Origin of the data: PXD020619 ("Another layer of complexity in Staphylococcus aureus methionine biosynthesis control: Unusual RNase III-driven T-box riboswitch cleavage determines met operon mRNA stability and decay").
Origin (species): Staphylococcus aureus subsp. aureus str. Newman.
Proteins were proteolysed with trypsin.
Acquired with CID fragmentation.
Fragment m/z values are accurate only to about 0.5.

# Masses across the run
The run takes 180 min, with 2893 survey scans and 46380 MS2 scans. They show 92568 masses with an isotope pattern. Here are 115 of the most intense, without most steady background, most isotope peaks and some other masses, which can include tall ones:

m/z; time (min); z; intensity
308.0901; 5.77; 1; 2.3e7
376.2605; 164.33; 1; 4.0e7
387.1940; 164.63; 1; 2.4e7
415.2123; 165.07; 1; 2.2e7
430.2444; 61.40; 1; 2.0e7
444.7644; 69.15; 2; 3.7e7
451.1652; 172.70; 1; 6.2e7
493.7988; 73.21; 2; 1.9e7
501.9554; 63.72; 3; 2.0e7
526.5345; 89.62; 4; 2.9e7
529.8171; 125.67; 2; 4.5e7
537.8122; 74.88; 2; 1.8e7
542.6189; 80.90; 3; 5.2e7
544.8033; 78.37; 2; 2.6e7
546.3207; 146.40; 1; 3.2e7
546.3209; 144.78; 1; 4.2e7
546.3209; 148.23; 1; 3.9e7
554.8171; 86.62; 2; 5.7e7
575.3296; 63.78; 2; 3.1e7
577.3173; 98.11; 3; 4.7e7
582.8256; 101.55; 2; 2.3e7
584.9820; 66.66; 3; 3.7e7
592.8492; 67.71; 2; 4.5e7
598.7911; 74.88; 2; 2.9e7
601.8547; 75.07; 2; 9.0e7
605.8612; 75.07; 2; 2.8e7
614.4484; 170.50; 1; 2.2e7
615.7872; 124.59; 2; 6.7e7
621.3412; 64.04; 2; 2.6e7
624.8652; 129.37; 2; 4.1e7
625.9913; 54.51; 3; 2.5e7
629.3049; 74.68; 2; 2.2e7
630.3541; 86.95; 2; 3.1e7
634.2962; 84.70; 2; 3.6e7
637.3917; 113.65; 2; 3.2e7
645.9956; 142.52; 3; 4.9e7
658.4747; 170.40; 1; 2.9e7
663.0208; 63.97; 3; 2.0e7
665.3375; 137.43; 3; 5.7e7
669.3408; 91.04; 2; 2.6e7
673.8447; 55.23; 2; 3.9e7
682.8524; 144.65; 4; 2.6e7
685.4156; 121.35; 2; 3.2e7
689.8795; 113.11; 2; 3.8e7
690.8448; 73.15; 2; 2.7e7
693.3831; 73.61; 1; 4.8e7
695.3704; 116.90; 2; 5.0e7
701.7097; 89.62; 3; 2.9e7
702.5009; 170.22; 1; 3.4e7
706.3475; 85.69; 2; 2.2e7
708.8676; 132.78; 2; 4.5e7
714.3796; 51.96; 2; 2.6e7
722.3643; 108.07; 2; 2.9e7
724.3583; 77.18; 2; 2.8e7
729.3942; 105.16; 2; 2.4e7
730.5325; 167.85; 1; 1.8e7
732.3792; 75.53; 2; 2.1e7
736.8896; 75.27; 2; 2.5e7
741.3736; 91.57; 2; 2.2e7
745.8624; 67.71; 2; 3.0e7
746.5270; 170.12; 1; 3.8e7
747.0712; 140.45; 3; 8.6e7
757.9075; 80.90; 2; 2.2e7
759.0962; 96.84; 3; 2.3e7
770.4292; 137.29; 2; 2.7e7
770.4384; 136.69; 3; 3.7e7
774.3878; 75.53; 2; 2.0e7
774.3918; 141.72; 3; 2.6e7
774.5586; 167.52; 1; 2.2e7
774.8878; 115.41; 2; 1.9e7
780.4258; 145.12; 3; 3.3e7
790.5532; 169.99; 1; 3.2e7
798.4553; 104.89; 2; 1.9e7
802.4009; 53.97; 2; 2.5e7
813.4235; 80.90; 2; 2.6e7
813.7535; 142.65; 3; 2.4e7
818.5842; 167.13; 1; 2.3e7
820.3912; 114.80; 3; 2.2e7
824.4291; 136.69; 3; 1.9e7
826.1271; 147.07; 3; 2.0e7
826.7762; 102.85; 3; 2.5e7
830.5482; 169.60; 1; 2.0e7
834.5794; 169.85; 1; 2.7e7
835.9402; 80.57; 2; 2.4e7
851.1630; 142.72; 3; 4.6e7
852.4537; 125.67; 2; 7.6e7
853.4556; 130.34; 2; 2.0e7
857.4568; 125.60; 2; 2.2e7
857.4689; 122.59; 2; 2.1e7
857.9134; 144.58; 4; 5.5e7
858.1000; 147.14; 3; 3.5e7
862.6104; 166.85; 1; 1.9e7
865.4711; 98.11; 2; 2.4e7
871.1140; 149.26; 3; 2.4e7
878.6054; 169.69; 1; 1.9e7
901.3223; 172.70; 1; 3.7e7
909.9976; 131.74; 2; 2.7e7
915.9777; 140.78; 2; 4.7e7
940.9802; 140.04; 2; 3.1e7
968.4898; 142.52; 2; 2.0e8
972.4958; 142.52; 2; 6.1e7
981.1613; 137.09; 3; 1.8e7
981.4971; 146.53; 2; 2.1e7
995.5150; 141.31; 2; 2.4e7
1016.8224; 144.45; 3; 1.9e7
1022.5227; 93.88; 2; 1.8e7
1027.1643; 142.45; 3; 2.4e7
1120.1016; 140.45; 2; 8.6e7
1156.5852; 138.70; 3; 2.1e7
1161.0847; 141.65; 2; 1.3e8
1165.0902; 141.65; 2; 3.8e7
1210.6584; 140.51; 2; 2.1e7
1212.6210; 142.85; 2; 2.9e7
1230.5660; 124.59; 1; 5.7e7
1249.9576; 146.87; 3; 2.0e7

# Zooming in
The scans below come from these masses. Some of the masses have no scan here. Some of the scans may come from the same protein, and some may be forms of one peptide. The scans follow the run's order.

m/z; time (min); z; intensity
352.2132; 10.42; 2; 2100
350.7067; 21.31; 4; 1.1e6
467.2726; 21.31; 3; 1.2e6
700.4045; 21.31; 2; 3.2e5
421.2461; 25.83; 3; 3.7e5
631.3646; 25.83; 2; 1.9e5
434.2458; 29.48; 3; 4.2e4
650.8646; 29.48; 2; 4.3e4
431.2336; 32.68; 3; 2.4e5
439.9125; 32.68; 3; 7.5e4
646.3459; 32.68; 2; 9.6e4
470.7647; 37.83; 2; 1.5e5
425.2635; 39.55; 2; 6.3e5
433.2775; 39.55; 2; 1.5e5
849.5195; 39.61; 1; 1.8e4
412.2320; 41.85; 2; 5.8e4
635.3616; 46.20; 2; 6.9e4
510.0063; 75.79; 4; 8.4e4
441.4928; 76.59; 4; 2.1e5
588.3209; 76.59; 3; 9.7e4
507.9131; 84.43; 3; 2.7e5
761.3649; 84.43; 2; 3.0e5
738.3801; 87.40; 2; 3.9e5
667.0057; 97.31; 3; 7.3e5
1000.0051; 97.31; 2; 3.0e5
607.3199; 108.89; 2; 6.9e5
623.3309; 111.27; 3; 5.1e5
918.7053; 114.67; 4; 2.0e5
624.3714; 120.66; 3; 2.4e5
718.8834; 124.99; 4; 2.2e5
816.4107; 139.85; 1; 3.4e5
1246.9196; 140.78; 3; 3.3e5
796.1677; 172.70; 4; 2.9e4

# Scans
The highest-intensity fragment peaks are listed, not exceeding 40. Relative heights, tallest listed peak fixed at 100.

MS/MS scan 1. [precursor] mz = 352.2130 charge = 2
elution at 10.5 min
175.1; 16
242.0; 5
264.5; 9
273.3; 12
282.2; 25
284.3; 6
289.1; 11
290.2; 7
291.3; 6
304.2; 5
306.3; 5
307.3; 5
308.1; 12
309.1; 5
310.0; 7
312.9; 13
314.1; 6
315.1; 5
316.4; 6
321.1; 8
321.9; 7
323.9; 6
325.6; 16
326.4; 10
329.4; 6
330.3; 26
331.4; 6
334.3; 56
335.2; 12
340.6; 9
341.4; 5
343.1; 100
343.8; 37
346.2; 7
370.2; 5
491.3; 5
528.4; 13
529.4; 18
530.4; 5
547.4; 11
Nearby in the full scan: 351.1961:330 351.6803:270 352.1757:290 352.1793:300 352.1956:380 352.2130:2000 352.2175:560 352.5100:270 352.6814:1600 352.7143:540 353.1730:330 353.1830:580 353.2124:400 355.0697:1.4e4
Fragment ions: none
Peptide: none found

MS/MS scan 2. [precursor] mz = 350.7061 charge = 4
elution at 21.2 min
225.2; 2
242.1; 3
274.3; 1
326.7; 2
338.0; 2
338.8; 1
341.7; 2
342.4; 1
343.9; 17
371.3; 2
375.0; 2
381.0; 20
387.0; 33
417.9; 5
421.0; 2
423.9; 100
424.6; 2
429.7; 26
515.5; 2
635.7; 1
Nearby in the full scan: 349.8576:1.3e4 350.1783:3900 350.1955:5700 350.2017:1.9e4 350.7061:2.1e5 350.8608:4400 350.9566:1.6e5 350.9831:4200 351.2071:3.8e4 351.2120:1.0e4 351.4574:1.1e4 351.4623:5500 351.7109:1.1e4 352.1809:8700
Fragment ions: 387.0 [y7++], 515.5 [y9++ +TR], 343.9 [y9+++], 429.7 [y11+++ +QE], 242.1 [b2 +IQ], 381.0 [y10-H2O+++]
Peptide: IQETRPLSATKR
Est. probability: 90%
Source protein: Small ribosomal subunit protein uS17 (rpsQ, A6QJ83)

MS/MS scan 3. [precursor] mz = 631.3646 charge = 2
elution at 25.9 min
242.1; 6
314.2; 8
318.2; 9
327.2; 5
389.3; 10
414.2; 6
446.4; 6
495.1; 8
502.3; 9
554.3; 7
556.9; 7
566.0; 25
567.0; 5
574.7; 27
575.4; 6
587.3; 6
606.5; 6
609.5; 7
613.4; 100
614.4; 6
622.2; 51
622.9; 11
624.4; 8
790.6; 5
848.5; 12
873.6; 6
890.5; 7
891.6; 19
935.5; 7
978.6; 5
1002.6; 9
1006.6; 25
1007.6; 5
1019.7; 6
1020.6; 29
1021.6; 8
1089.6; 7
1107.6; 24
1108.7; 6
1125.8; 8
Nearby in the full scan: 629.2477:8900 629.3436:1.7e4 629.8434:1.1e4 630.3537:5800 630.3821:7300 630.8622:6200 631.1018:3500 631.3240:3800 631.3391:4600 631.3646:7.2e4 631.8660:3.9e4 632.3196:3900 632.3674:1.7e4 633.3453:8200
Fragment ions: 327.2 [y3 +ATK[Label:13C(6)15N(2)]], 414.2 [y4 +S], 624.4 [y6 +PL], 790.6 [y7 +R[Label:13C(6)15N(4)]], 891.6 [y8 +T], 446.4 [y8++], 1020.6 [y9 +E], 574.7 [y10++ +Q], 242.1 [b2 +IQ], 848.5 [b7], 935.5 [b8 +S], 1006.6 [b9 +A], 1107.6 [b10 +T], 554.3 [b10++], 606.5 [y6-H2O], 873.6 [y8-H2O], 1002.6 [y9-H2O], 566.0 [y10-H2O++], 1089.6 [b10-H2O], 978.6 [a9], 622.2 [precursor-H2O++], 1007.6 [b9 isotope], 1021.6 [y9 isotope], 1108.7 [b10 isotope]
Peptide: IQETR[Label:13C(6)15N(4)]PLSATK[Label:13C(6)15N(2)]
Est. probability: 99%
Source protein: Small ribosomal subunit protein uS17 (rpsQ, A6QJ83)

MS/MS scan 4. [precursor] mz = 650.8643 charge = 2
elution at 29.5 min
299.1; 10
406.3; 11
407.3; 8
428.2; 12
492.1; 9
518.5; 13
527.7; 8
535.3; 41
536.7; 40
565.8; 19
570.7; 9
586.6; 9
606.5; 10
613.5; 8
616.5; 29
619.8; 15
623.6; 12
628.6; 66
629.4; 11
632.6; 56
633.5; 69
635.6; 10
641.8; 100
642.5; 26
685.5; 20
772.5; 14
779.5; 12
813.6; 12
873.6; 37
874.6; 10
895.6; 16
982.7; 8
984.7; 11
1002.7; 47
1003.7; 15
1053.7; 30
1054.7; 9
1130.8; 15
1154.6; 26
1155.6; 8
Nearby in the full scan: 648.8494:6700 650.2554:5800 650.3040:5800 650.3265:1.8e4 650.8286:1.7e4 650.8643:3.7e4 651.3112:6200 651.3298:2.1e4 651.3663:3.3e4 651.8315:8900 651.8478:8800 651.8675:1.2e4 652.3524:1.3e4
Fragment ions: 406.3 [y4], 616.5 [y6 +PL], 772.5 [y7 +R], 873.6 [y8 +T], 1002.7 [y9 +E], 1130.8 [y10 +Q], 565.8 [y10++], 299.1 [b2 +[Carbamidomethyl]-IQ], 428.2 [b3 +E], 685.5 [b5 +TR], 895.6 [b7 +PL], 982.7 [b8 +S], 1053.7 [b9 +A], 1154.6 [b10 +T], 641.8 [precursor-H2O++], 874.6 [y8 isotope], 1003.7 [y9 isotope], 1054.7 [b9 isotope], 1155.6 [b10 isotope]
Peptide: [Carbamidomethyl]-IQETRPLSATK
Est. probability: 85%
Other candidates: another sequence or form (confidence 15%)
Source protein: Small ribosomal subunit protein uS17 (rpsQ, A6QJ83)

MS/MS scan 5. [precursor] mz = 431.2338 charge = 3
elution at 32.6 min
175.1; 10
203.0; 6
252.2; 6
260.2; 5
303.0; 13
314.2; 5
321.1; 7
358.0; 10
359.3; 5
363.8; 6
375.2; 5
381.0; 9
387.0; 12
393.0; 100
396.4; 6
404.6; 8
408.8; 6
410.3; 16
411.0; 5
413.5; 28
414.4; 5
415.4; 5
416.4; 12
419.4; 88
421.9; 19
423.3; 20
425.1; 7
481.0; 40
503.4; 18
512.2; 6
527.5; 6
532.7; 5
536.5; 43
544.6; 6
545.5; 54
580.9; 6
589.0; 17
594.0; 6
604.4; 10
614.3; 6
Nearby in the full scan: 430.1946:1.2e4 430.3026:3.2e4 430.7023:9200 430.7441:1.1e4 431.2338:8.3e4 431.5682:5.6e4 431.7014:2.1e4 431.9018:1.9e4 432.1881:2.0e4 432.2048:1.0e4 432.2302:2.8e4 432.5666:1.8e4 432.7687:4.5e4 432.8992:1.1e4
Fragment ions: 416.4 [y3 +IKR], 503.4 [y4 +S], 604.4 [y5 +T], 359.3 [y6++ +L], 423.3 [y7++ +K], 481.0 [y8++ +D], 545.5 [y9++ +E], 589.0 [y10++ +S], 393.0 [y10+++], 203.0 [b2 +DS], 536.5 [y9-H2O++], 314.2 [b3-H2O], 175.1 [y1 or a2], 303.0 [y5++ or y2]
Peptide: DSEDKLTSIKR
Est. probability: 99%
Source protein: Polyribonucleotide nucleotidyltransferase (NWMN_0470, A0A0H3K746)

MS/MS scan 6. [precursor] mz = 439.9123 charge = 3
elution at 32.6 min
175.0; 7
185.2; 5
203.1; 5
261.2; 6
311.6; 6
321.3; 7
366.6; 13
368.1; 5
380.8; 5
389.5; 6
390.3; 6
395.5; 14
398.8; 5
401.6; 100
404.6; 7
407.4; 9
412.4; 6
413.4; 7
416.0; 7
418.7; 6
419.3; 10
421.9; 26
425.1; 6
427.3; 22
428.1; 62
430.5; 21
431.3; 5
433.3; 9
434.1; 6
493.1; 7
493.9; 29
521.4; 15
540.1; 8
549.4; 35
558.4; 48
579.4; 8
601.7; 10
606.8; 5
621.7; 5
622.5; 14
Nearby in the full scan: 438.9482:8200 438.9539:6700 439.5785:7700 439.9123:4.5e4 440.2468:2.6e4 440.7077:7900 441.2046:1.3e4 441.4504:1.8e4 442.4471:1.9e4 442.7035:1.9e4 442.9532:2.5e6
Relative to scan 5, the neutral mass is about 26.04 Da heavier. Shared peaks include scan 5's b2. Shifted by that mass, divided by the ion's charge: that scan's y8++ to 493.9, y9++ to 558.4, y10++ to 601.7, y10+++ to 401.6.
Fragment ions: 321.3 [y2 +K[Label:13C(6)15N(2)]R[Label:13C(6)15N(4)]], 521.4 [y4 +SI], 622.5 [y5 +T], 493.9 [y8++ +DK[Label:13C(6)15N(2)]L], 558.4 [y9++ +E], 601.7 [y10++ +S], 401.6 [y10+++], 203.1 [b2 +DS], 427.3 [y7-H2O++], 549.4 [y9-H2O++], 175.0 [a2]
Peptide: DSEDK[Label:13C(6)15N(2)]LTSIK[Label:13C(6)15N(2)]R[Label:13C(6)15N(4)]
Est. probability: 99%
Source protein: Polyribonucleotide nucleotidyltransferase (NWMN_0470, A0A0H3K746)

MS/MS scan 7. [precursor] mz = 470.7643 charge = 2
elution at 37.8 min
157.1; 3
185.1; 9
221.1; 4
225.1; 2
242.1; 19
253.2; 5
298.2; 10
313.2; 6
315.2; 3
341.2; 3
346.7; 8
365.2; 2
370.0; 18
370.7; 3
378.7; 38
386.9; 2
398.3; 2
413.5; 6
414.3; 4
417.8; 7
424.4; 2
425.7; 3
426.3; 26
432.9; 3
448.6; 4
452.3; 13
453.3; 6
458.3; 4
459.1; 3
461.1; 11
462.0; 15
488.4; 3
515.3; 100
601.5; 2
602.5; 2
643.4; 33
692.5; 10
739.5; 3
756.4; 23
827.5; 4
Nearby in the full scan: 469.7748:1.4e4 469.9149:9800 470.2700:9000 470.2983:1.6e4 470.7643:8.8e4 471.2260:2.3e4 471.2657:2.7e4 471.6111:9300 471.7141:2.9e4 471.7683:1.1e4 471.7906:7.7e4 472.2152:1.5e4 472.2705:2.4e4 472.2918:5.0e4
Fragment ions: 515.3 [y4], 643.4 [y5 +Q], 756.4 [y6 +L], 378.7 [y6++], 827.5 [y7 +A], 414.3 [y7++], 185.1 [b2 +LA], 298.2 [b3 +L], 426.3 [b4 +Q], 398.3 [a4], 462.0 [precursor-H2O++]
Peptide: LALQPNER
Est. probability: 99%
Source protein: Uncharacterized protein (NWMN_0860, A0A0H3K7T7)

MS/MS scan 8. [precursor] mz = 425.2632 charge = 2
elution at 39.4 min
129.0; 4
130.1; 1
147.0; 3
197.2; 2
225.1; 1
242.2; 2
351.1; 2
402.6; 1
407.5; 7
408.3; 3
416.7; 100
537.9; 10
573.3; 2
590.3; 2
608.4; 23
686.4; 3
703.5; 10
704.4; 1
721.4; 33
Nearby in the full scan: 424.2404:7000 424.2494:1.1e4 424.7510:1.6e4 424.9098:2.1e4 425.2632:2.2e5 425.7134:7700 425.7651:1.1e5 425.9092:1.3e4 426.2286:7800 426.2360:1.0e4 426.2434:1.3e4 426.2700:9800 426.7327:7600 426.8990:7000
Fragment ions: 147.0 [y1 +K], 608.4 [y5], 721.4 [y6 +L], 703.5 [b6], 129.0 [y1-H2O], 225.1 [b2-NH3], 573.3 [b5-NH3], 686.4 [b6-NH3]
Peptide: KLSNFLK
Est. probability: 98%
Source protein: Polyribonucleotide nucleotidyltransferase (NWMN_0470, A0A0H3K746)

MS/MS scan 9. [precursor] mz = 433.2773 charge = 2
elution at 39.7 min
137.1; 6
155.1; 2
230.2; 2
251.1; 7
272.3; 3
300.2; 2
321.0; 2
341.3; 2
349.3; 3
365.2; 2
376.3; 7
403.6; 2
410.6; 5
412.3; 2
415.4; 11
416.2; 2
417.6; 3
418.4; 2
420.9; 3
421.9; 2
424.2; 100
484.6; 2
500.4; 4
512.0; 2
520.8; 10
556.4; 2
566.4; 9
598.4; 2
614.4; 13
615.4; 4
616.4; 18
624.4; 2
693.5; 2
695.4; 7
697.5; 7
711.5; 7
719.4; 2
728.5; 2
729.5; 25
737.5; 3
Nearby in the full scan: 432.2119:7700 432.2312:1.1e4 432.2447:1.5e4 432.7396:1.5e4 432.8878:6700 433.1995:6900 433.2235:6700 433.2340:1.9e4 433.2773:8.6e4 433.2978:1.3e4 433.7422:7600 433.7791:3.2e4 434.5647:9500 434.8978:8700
Fragment ions: 155.1 [y1 +K[Label:13C(6)15N(2)]], 415.4 [y3 +FL], 616.4 [y5 +SN], 729.5 [y6 +L], 137.1 [y1-H2O], 693.5 [b6-H2O], 424.2 [precursor-H2O++], 416.2 [y3 isotope]
Peptide: K[Label:13C(6)15N(2)]LSNFLK[Label:13C(6)15N(2)]
Est. probability: 99%
Source protein: Polyribonucleotide nucleotidyltransferase (NWMN_0470, A0A0H3K746)

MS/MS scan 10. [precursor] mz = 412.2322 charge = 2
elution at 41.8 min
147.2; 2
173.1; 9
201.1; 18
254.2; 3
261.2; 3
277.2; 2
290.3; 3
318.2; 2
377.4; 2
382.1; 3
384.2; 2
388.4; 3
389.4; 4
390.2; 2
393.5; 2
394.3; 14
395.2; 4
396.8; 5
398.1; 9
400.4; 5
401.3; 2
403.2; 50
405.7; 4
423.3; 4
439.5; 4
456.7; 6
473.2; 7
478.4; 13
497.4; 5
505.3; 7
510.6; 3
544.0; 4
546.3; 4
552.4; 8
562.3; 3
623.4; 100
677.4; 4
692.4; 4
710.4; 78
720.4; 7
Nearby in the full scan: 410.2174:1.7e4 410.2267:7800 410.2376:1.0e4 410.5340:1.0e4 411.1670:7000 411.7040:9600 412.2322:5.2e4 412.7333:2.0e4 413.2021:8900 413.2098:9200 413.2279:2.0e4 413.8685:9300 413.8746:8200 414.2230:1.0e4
Fragment ions: 147.2 [y1 +K], 423.3 [y3 +YI], 552.4 [y4 +E], 623.4 [y5 +A], 710.4 [y6 +S], 201.1 [b2 +IS], 401.3 [b4 +AE], 677.4 [b6 +YI], 692.4 [y6-H2O], 254.2 [b3-H2O], 546.3 [b5-H2O], 173.1 [a2], 403.2 [precursor-H2O++]
Peptide: ISAEYIK
Est. probability: 99%
Source protein: Uncharacterized protein (NWMN_0860, A0A0H3K7T7)

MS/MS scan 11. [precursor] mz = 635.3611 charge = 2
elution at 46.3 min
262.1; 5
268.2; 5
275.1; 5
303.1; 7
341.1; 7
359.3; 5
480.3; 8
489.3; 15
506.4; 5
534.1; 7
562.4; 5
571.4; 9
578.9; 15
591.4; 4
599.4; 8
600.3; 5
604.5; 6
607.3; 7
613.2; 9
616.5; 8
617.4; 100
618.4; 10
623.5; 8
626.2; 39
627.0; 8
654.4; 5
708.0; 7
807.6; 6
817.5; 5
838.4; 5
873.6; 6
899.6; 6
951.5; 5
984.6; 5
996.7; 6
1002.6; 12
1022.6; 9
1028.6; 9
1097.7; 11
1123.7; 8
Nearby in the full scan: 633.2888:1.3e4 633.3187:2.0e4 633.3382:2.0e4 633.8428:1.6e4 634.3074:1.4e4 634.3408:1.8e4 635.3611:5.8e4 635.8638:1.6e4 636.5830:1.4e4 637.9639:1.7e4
Fragment ions: 616.5 [y6], 873.6 [y8 +TR], 1002.6 [y9 +E], 268.2 [b2 +[Delta:H(2)C(2)]-IQ], 654.4 [b5 +ETR], 951.5 [b8 +PLS], 1022.6 [b9 +A], 1123.7 [b10 +T], 599.4 [y6-NH3], 984.6 [y9-H2O], 480.3 [b4-H2O], 626.2 [precursor-H2O++]
Peptide: [Delta:H(2)C(2)]-IQETRPLSATK
Est. probability: 30%
Other candidates: another sequence or form (confidence 70%)
Source protein: Small ribosomal subunit protein uS17 (rpsQ, A6QJ83), if the peptide is right

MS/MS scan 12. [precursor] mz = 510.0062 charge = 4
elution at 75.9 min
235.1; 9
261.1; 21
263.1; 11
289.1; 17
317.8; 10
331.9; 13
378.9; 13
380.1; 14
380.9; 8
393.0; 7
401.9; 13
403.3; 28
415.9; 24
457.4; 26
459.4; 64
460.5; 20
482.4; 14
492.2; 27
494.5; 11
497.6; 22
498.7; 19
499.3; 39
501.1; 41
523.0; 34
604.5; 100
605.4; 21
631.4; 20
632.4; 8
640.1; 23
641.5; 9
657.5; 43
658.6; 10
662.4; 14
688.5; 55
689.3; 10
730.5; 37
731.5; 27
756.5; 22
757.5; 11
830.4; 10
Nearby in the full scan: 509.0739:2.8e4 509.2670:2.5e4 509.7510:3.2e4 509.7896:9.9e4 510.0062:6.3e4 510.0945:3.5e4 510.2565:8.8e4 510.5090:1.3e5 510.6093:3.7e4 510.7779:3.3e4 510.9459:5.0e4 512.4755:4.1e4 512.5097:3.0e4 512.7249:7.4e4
Fragment ions: 457.4 [y7++], 523.0 [y8++ +M], 604.5 [y9++ +Y], 640.1 [y10++ +A], 688.5 [y11++ +P], 459.4 [y11+++], 261.1 [b2 +FI], 662.4 [b5 +HYT], 331.9 [b5++], 830.4 [b7 +PA], 415.9 [b7++], 497.6 [b8++ +Y], 380.1 [b3-H2O or b6++]
Peptide: FIHYTPAYMYHEPLVR
Est. probability: 90%
Source protein: (S)-3-amino-2-methylpropionate transaminase (NWMN_2501, A0A0H3KF96)

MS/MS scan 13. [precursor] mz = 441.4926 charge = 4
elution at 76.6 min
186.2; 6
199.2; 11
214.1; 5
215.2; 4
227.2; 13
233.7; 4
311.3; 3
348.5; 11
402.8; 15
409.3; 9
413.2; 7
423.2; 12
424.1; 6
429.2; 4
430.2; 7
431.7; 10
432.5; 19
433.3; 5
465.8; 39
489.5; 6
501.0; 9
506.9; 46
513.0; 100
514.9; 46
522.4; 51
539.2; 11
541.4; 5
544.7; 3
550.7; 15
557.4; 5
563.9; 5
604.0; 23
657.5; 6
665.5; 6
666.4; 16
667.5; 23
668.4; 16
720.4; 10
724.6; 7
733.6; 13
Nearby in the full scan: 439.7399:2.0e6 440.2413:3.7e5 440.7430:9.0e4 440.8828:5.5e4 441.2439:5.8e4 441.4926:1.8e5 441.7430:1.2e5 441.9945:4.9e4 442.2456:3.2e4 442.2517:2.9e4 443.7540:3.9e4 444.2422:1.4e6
Fragment ions: 233.7 [y3++ +YRK], 409.3 [y6++ +VHD], 465.8 [y7++ +I], 522.4 [y8++ +I], 604.0 [y9++ +Y], 733.6 [y12++ +N[Deamidated]GS], 513.0 [y13+++ +A], 550.7 [y14+++ +L], 227.2 [b2 +IL], 413.2 [b4 +AN[Deamidated]], 557.4 [b6 +GS], 720.4 [b7 +Y], 539.2 [b6-H2O], 199.2 [a2]
Peptide: ILAN[Deamidated]GSYIIVHDYRK
Est. probability: 98%
Source protein: Phage repressor (NWMN_1812, A0A0H3K9C9)

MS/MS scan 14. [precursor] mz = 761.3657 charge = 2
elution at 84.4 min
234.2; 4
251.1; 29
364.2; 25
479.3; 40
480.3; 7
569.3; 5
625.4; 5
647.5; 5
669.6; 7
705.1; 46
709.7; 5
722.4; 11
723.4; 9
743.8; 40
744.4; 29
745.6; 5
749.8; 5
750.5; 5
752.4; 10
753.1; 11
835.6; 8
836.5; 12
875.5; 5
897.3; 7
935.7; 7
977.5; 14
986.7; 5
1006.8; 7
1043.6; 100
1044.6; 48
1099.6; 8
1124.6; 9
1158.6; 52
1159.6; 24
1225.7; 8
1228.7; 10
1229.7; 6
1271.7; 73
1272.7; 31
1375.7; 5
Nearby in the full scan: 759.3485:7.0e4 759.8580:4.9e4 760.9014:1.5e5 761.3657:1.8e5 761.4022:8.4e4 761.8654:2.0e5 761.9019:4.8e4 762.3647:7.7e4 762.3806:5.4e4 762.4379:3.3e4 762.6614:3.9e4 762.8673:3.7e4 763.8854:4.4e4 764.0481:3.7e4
Fragment ions: 625.4 [y5], 875.5 [y7 +SY], 1043.6 [y9 +PA], 1158.6 [y10 +D], 1271.7 [y11 +L], 705.1 [y12++ +H], 251.1 [b2 +LH], 364.2 [b3 +L], 479.3 [b4 +D], 647.5 [b6 +PA], 1099.6 [b10], 1228.7 [b11 +E], 1375.7 [b12 +F], 234.2 [b2-NH3], 752.4 [precursor-H2O++], 480.3 [b4 isotope], 1044.6 [y9 isotope], 1159.6 [y10 isotope], 1229.7 [b11 isotope], 1272.7 [y11 isotope]
Peptide: LHLDPASYSDEFK
Est. probability: 99%
Source protein: Phage repressor (NWMN_1812, A0A0H3K9C9)

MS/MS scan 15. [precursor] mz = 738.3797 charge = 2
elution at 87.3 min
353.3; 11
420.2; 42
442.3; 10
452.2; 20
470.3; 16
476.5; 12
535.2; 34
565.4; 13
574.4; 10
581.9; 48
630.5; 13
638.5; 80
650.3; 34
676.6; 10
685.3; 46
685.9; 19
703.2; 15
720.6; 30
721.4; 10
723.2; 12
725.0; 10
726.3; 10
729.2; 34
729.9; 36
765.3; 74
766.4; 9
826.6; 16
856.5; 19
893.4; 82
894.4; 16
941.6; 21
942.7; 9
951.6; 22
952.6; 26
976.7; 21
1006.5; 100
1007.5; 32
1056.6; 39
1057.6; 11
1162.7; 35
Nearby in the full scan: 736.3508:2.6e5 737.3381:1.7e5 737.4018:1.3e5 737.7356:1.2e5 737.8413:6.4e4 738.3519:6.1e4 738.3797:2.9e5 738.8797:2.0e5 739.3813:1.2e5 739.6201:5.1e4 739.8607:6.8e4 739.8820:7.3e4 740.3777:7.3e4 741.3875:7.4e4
Fragment ions: 420.2 [y3 +MNR], 535.2 [y4 +D], 650.3 [y5 +D], 765.3 [y6 +D], 893.4 [y7 +K], 1006.5 [y8 +L], 1162.7 [y10 +GV], 581.9 [y10++], 638.5 [y11++ +L], 470.3 [b5], 826.6 [b8 +LKD], 941.6 [b9 +D], 1056.6 [b10 +D], 685.9 [y12-H2O++], 353.3 [b4-H2O], 452.2 [b5-H2O], 565.4 [b6-H2O], 442.3 [a5], 729.2 [precursor-H2O++], 766.4 [y6 isotope], 894.4 [y7 isotope], 942.7 [b9 isotope], 1007.5 [y8 isotope], 1057.6 [b10 isotope]
Peptide: SLLGVLKDDDMNR
Est. probability: 99%
Source protein: Uncharacterized protein (NWMN_2209, A0A0H3KEM7)

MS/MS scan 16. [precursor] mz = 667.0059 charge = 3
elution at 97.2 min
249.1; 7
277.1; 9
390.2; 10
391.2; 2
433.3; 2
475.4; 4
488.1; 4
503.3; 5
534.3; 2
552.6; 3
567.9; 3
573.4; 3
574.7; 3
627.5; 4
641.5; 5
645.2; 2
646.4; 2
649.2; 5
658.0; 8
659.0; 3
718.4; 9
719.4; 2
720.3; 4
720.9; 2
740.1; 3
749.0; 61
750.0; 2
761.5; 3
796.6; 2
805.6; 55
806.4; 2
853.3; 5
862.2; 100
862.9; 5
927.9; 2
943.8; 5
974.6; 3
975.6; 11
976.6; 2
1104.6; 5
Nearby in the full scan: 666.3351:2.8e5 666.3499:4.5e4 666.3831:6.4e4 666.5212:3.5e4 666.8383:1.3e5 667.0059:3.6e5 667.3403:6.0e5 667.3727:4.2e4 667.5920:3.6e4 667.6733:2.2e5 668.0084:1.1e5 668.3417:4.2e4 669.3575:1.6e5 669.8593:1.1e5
Fragment ions: 718.4 [y7], 433.3 [y8++ +F], 720.3 [y13++], 749.0 [y14++ +G], 805.6 [y15++ +I], 862.2 [y16++ +L], 277.1 [b2 +LY], 390.2 [b3 +L], 503.3 [b4 +I], 567.9 [b10++], 641.5 [b11++ +F], 249.1 [a2], 391.2 [b3 isotope], 719.4 [y7 isotope]
Peptide: LYLIGDTKDDFGGSQLEK
Est. probability: 99%
Source protein: Phosphoribosylformylglycinamidine synthase subunit PurL (purL, A6QFS7)

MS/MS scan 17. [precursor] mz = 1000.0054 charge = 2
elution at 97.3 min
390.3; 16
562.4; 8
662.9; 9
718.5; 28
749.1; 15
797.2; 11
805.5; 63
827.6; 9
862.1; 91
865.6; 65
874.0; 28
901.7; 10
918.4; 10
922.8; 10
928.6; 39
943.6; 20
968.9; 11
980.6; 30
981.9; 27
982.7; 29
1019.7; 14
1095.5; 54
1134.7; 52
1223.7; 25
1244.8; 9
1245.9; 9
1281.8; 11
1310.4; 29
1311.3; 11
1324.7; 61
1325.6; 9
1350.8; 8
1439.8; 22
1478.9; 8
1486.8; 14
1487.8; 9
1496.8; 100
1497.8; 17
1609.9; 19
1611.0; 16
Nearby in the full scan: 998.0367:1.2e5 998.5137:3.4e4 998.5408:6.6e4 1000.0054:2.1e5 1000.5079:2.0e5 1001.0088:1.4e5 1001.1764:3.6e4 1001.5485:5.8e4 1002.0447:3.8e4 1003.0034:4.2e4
Same neutral mass as scan 16, in a different charge state and at about the same time. Recurring here: scan 16's b3, y7, y14++, y15++ and y16++.
Fragment ions: 718.5 [y7], 865.6 [y8 +F], 980.6 [y9 +D], 1095.5 [y10 +D], 1223.7 [y11 +K], 1324.7 [y12 +T], 662.9 [y12++], 1439.8 [y13 +D], 1496.8 [y14 +G], 749.1 [y14++], 1609.9 [y15 +I], 805.5 [y15++], 862.1 [y16++ +L], 943.6 [y17++ +Y], 390.3 [b3 +LYL], 1019.7 [b9], 1134.7 [b10 +D], 1281.8 [b11 +F], 1478.9 [y14-H2O], 1325.6 [y12 isotope], 1497.8 [y14 isotope]
Peptide: LYLIGDTKDDFGGSQLEK
Est. probability: 99%
Source protein: Phosphoribosylformylglycinamidine synthase subunit PurL (purL, A6QFS7)

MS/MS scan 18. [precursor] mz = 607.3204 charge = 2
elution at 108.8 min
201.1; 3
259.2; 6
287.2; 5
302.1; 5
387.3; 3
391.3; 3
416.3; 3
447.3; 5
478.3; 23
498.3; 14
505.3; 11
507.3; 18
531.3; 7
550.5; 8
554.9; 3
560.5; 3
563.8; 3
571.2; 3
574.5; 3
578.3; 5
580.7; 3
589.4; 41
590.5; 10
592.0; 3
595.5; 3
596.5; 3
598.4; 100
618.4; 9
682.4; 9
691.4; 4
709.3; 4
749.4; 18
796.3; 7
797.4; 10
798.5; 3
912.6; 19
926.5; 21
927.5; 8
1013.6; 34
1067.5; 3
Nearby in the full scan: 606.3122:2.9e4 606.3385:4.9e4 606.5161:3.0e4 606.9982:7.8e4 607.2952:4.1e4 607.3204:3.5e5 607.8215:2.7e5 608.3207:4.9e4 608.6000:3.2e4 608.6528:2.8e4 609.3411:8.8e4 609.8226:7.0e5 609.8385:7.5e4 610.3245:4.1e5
Fragment ions: 391.3 [y3 +MLK], 505.3 [y4 +N], 618.4 [y5 +L], 749.4 [y6 +M], 912.6 [y7 +Y], 1013.6 [y8 +T], 507.3 [y8++], 563.8 [y9++ +L], 201.1 [b2 +SL], 302.1 [b3 +T], 709.3 [b6 +YML], 1067.5 [b9 +NML], 498.3 [y8-H2O++], 447.3 [b4-H2O], 578.3 [b5-H2O], 691.4 [b6-H2O], 926.5 [a8], 598.4 [precursor-H2O++]
Peptide: SLTYMLNMLK
Est. probability: 99%
Source protein: Uncharacterized protein (NWMN_2209, A0A0H3KEM7)

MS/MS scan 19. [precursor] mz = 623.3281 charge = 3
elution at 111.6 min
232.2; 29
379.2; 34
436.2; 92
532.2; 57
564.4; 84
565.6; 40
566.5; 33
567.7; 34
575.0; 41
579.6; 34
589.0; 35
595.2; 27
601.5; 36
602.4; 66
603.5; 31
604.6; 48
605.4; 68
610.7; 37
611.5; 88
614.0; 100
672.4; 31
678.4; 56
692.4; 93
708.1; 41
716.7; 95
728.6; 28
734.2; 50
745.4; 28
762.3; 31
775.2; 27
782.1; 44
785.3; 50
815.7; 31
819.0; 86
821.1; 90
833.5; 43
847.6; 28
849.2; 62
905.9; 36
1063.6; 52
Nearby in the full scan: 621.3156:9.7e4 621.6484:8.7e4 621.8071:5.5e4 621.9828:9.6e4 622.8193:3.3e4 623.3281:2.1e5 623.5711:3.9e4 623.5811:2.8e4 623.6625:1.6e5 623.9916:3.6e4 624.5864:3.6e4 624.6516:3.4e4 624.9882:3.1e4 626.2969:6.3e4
Fragment ions: 232.2 [y2 +GR], 379.2 [y3 +F], 436.2 [y4 +G], 564.4 [y5 +Q], 692.4 [y6 +Q], 567.7 [y10++], 833.5 [b8], 1063.6 [b10 +DD], 532.2 [b10++], 589.0 [b11++ +I], 745.4 [b14++ +QQG], 819.0 [b15++ +F], 847.6 [b16++ +G], 565.6 [y5 isotope]
Peptide: EHGILIAVDDIQQGFGR
Est. probability: 99%
Source protein: (S)-3-amino-2-methylpropionate transaminase (NWMN_2501, A0A0H3KF96)

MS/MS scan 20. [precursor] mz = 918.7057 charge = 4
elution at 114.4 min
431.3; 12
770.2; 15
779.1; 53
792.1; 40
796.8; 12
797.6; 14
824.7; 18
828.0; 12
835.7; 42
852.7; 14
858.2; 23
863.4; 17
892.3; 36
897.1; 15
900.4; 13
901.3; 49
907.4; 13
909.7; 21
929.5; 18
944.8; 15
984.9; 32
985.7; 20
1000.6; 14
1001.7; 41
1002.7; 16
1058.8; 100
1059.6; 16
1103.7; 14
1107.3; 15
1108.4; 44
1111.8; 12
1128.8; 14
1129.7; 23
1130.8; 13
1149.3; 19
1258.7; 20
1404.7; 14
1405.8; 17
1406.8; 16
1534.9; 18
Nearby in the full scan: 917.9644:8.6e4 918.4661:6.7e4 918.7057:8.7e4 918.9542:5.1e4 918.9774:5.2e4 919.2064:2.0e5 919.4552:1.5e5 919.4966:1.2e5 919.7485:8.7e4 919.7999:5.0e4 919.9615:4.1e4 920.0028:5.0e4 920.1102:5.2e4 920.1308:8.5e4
Fragment ions: 1129.7 [y9], 792.1 [y13++], 835.7 [y14++ +S], 892.3 [y15++ +L], 984.9 [y17++ +EG], 1058.8 [y18++ +F], 1108.4 [y19++ +V], 929.5 [b8], 779.1 [b14++], 852.7 [b15++ +F], 1001.7 [b18++ +EGL], 1130.8 [y9 isotope]
Peptide: NIESGHYQPTTTQVFEGLSPENLYQAHQLLEK
Est. probability: 90%
Source protein: Zinc-type alcohol dehydrogenase-like protein (NWMN_2090, A0A0H3K9W7)

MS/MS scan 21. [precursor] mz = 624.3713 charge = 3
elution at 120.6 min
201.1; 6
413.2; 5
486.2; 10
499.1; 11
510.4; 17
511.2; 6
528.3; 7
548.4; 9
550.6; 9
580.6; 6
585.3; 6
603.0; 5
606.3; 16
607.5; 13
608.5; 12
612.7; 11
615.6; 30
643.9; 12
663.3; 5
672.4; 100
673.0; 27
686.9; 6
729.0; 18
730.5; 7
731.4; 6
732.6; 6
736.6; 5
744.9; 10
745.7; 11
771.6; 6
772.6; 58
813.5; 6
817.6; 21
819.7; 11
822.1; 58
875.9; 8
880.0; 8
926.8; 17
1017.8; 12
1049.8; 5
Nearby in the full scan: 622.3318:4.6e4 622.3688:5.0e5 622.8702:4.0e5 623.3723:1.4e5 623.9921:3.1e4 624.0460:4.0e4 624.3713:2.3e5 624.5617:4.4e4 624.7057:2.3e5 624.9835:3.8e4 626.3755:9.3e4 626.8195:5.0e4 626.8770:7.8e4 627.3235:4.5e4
Fragment ions: 499.1 [y4], 1049.8 [y9], 643.9 [y11++ +AR[Label:13C(6)15N(4)]], 672.4 [y12++ +G], 729.0 [y13++ +I], 772.6 [y14++ +S], 822.1 [y15++ +V], 548.4 [y15+++], 528.3 [b5], 585.3 [b6 +G], 686.9 [b13++], 663.3 [y12-H2O++], 201.1 [a2]
Peptide: DIVSIGAR[Label:13C(6)15N(4)]PINLLNSLR[Label:13C(6)15N(4)]
Est. probability: 99%
Source protein: Phosphoribosylformylglycinamidine synthase subunit PurL (purL, A6QFS7)

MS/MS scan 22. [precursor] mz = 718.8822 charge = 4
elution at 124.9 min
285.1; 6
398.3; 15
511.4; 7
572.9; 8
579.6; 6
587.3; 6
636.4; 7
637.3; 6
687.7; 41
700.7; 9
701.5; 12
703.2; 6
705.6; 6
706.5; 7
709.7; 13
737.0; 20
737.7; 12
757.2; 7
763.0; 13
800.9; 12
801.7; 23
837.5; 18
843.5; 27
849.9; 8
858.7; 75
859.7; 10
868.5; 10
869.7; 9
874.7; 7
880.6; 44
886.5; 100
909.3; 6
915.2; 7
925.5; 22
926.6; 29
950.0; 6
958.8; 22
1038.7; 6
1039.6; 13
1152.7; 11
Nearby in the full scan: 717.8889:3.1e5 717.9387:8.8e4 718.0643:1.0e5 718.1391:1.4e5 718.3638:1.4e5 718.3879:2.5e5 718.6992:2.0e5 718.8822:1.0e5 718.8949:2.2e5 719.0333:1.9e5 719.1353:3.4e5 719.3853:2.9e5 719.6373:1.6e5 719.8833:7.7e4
Fragment ions: 687.7 [y13++], 737.0 [y14++ +V], 801.7 [y15++ +E], 858.7 [y16++ +N], 915.2 [y17++ +L], 958.8 [y18++ +S], 763.0 [y21+++ +KLE], 843.5 [y23+++ +QI], 886.5 [y24+++ +E], 587.3 [b5], 579.6 [b10++], 636.4 [b11++ +N], 849.9 [y16-NH3++ or y16-H2O++]
Peptide: SEEQIKLESLNEVTEAIAANKDSILK
Est. probability: 90%
Source protein: Uncharacterized protein (NWMN_2209, A0A0H3KEM7)

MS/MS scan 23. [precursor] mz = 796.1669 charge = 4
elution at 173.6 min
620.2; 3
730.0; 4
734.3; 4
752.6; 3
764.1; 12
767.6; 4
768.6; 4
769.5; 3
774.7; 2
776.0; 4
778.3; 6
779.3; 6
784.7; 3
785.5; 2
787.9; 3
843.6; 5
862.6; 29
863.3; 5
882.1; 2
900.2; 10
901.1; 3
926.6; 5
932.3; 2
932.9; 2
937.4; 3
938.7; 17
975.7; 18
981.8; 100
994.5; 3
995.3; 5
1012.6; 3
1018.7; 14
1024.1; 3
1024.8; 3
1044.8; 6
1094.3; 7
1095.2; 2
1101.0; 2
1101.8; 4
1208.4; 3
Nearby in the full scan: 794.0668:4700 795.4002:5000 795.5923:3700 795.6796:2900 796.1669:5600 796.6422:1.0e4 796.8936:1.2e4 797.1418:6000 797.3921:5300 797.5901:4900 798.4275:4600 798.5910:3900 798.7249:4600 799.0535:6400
Fragment ions: none
Peptide: not identified

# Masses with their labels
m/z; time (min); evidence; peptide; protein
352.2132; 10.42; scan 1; not assigned; -
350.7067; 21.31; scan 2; IQETRPLSATKR; rpsQ
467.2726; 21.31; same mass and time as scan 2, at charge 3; IQETRPLSATKR; rpsQ
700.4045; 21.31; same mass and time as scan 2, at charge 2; IQETRPLSATKR; rpsQ
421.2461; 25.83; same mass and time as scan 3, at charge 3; IQETR[Label:13C(6)15N(4)]PLSATK[Label:13C(6)15N(2)]; rpsQ
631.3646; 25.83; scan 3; IQETR[Label:13C(6)15N(4)]PLSATK[Label:13C(6)15N(2)]; rpsQ
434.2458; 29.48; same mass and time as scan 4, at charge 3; [Carbamidomethyl]-IQETRPLSATK; rpsQ
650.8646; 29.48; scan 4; [Carbamidomethyl]-IQETRPLSATK; rpsQ
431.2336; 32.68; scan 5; DSEDKLTSIKR; Polyribonucleotide nucleotidyltransferase (A0A0H3K746)
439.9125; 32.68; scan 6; DSEDK[Label:13C(6)15N(2)]LTSIK[Label:13C(6)15N(2)]R[Label:13C(6)15N(4)]; Polyribonucleotide nucleotidyltransferase (A0A0H3K746)
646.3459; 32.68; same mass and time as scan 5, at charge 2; DSEDKLTSIKR; Polyribonucleotide nucleotidyltransferase (A0A0H3K746)
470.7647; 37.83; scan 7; LALQPNER; Uncharacterized protein (A0A0H3K7T7)
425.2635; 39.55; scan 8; KLSNFLK; Polyribonucleotide nucleotidyltransferase (A0A0H3K746)
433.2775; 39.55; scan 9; K[Label:13C(6)15N(2)]LSNFLK[Label:13C(6)15N(2)]; Polyribonucleotide nucleotidyltransferase (A0A0H3K746)
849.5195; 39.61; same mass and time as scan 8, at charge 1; KLSNFLK; Polyribonucleotide nucleotidyltransferase (A0A0H3K746)
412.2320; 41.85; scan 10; ISAEYIK; Uncharacterized protein (A0A0H3K7T7)
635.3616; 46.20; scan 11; [Delta:H(2)C(2)]-IQETRPLSATK (only a guess); rpsQ, if the peptide is right
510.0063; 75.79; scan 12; FIHYTPAYMYHEPLVR; (S)-3-amino-2-methylpropionate transaminase (A0A0H3KF96)
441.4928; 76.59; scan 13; ILAN[Deamidated]GSYIIVHDYRK; Phage repressor (A0A0H3K9C9)
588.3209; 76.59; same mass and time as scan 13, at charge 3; ILAN[Deamidated]GSYIIVHDYRK; Phage repressor (A0A0H3K9C9)
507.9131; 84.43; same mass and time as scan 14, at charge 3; LHLDPASYSDEFK; Phage repressor (A0A0H3K9C9)
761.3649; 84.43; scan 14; LHLDPASYSDEFK; Phage repressor (A0A0H3K9C9)
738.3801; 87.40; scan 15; SLLGVLKDDDMNR; Uncharacterized protein (A0A0H3KEM7)
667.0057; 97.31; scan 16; LYLIGDTKDDFGGSQLEK; purL
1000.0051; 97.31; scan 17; LYLIGDTKDDFGGSQLEK; purL
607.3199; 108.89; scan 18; SLTYMLNMLK; Uncharacterized protein (A0A0H3KEM7)
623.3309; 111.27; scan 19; EHGILIAVDDIQQGFGR; (S)-3-amino-2-methylpropionate transaminase (A0A0H3KF96)
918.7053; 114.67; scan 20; NIESGHYQPTTTQVFEGLSPENLYQAHQLLEK; Zinc-type alcohol dehydrogenase-like protein (A0A0H3K9W7)
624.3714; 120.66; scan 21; DIVSIGAR[Label:13C(6)15N(4)]PINLLNSLR[Label:13C(6)15N(4)]; purL
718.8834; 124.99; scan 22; SEEQIKLESLNEVTEAIAANKDSILK; Uncharacterized protein (A0A0H3KEM7)
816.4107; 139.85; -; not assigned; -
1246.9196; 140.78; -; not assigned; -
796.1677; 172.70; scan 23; not assigned; -

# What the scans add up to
- Scans 2, 3 and 4: 2 peptides of Small ribosomal subunit protein uS17 (rpsQ, A6QJ83). These scans cover residues 63-74 of its 87 residues. Scan 11 may belong here too.
- Scans 5, 6, 8 and 9: 2 peptides of Polyribonucleotide nucleotidyltransferase (NWMN_0470, A0A0H3K746). These scans cover residues 103-120 of its 133 residues.
- Scans 7 and 10: 2 peptides of Uncharacterized protein (NWMN_0860, A0A0H3K7T7). These scans cover residues 394-400 and 479-486 of its 551 residues.
- Scans 12 and 19: 2 peptides of (S)-3-amino-2-methylpropionate transaminase (NWMN_2501, A0A0H3KF96). These scans cover residues 86-101 and 251-267 of its 457 residues.
- Scans 13 and 14: 2 peptides of Phage repressor (NWMN_1812, A0A0H3K9C9). These scans cover residues 128-142 and 174-186 of its 212 residues.
- Scans 15, 18 and 22: 3 peptides of Uncharacterized protein (NWMN_2209, A0A0H3KEM7). These scans cover residues 15-40 and 129-151 of its 157 residues.
- Scans 16, 17 and 21: 2 peptides of Phosphoribosylformylglycinamidine synthase subunit PurL (purL, A6QFS7). These scans cover residues 122-138 and 574-591 of its 729 residues.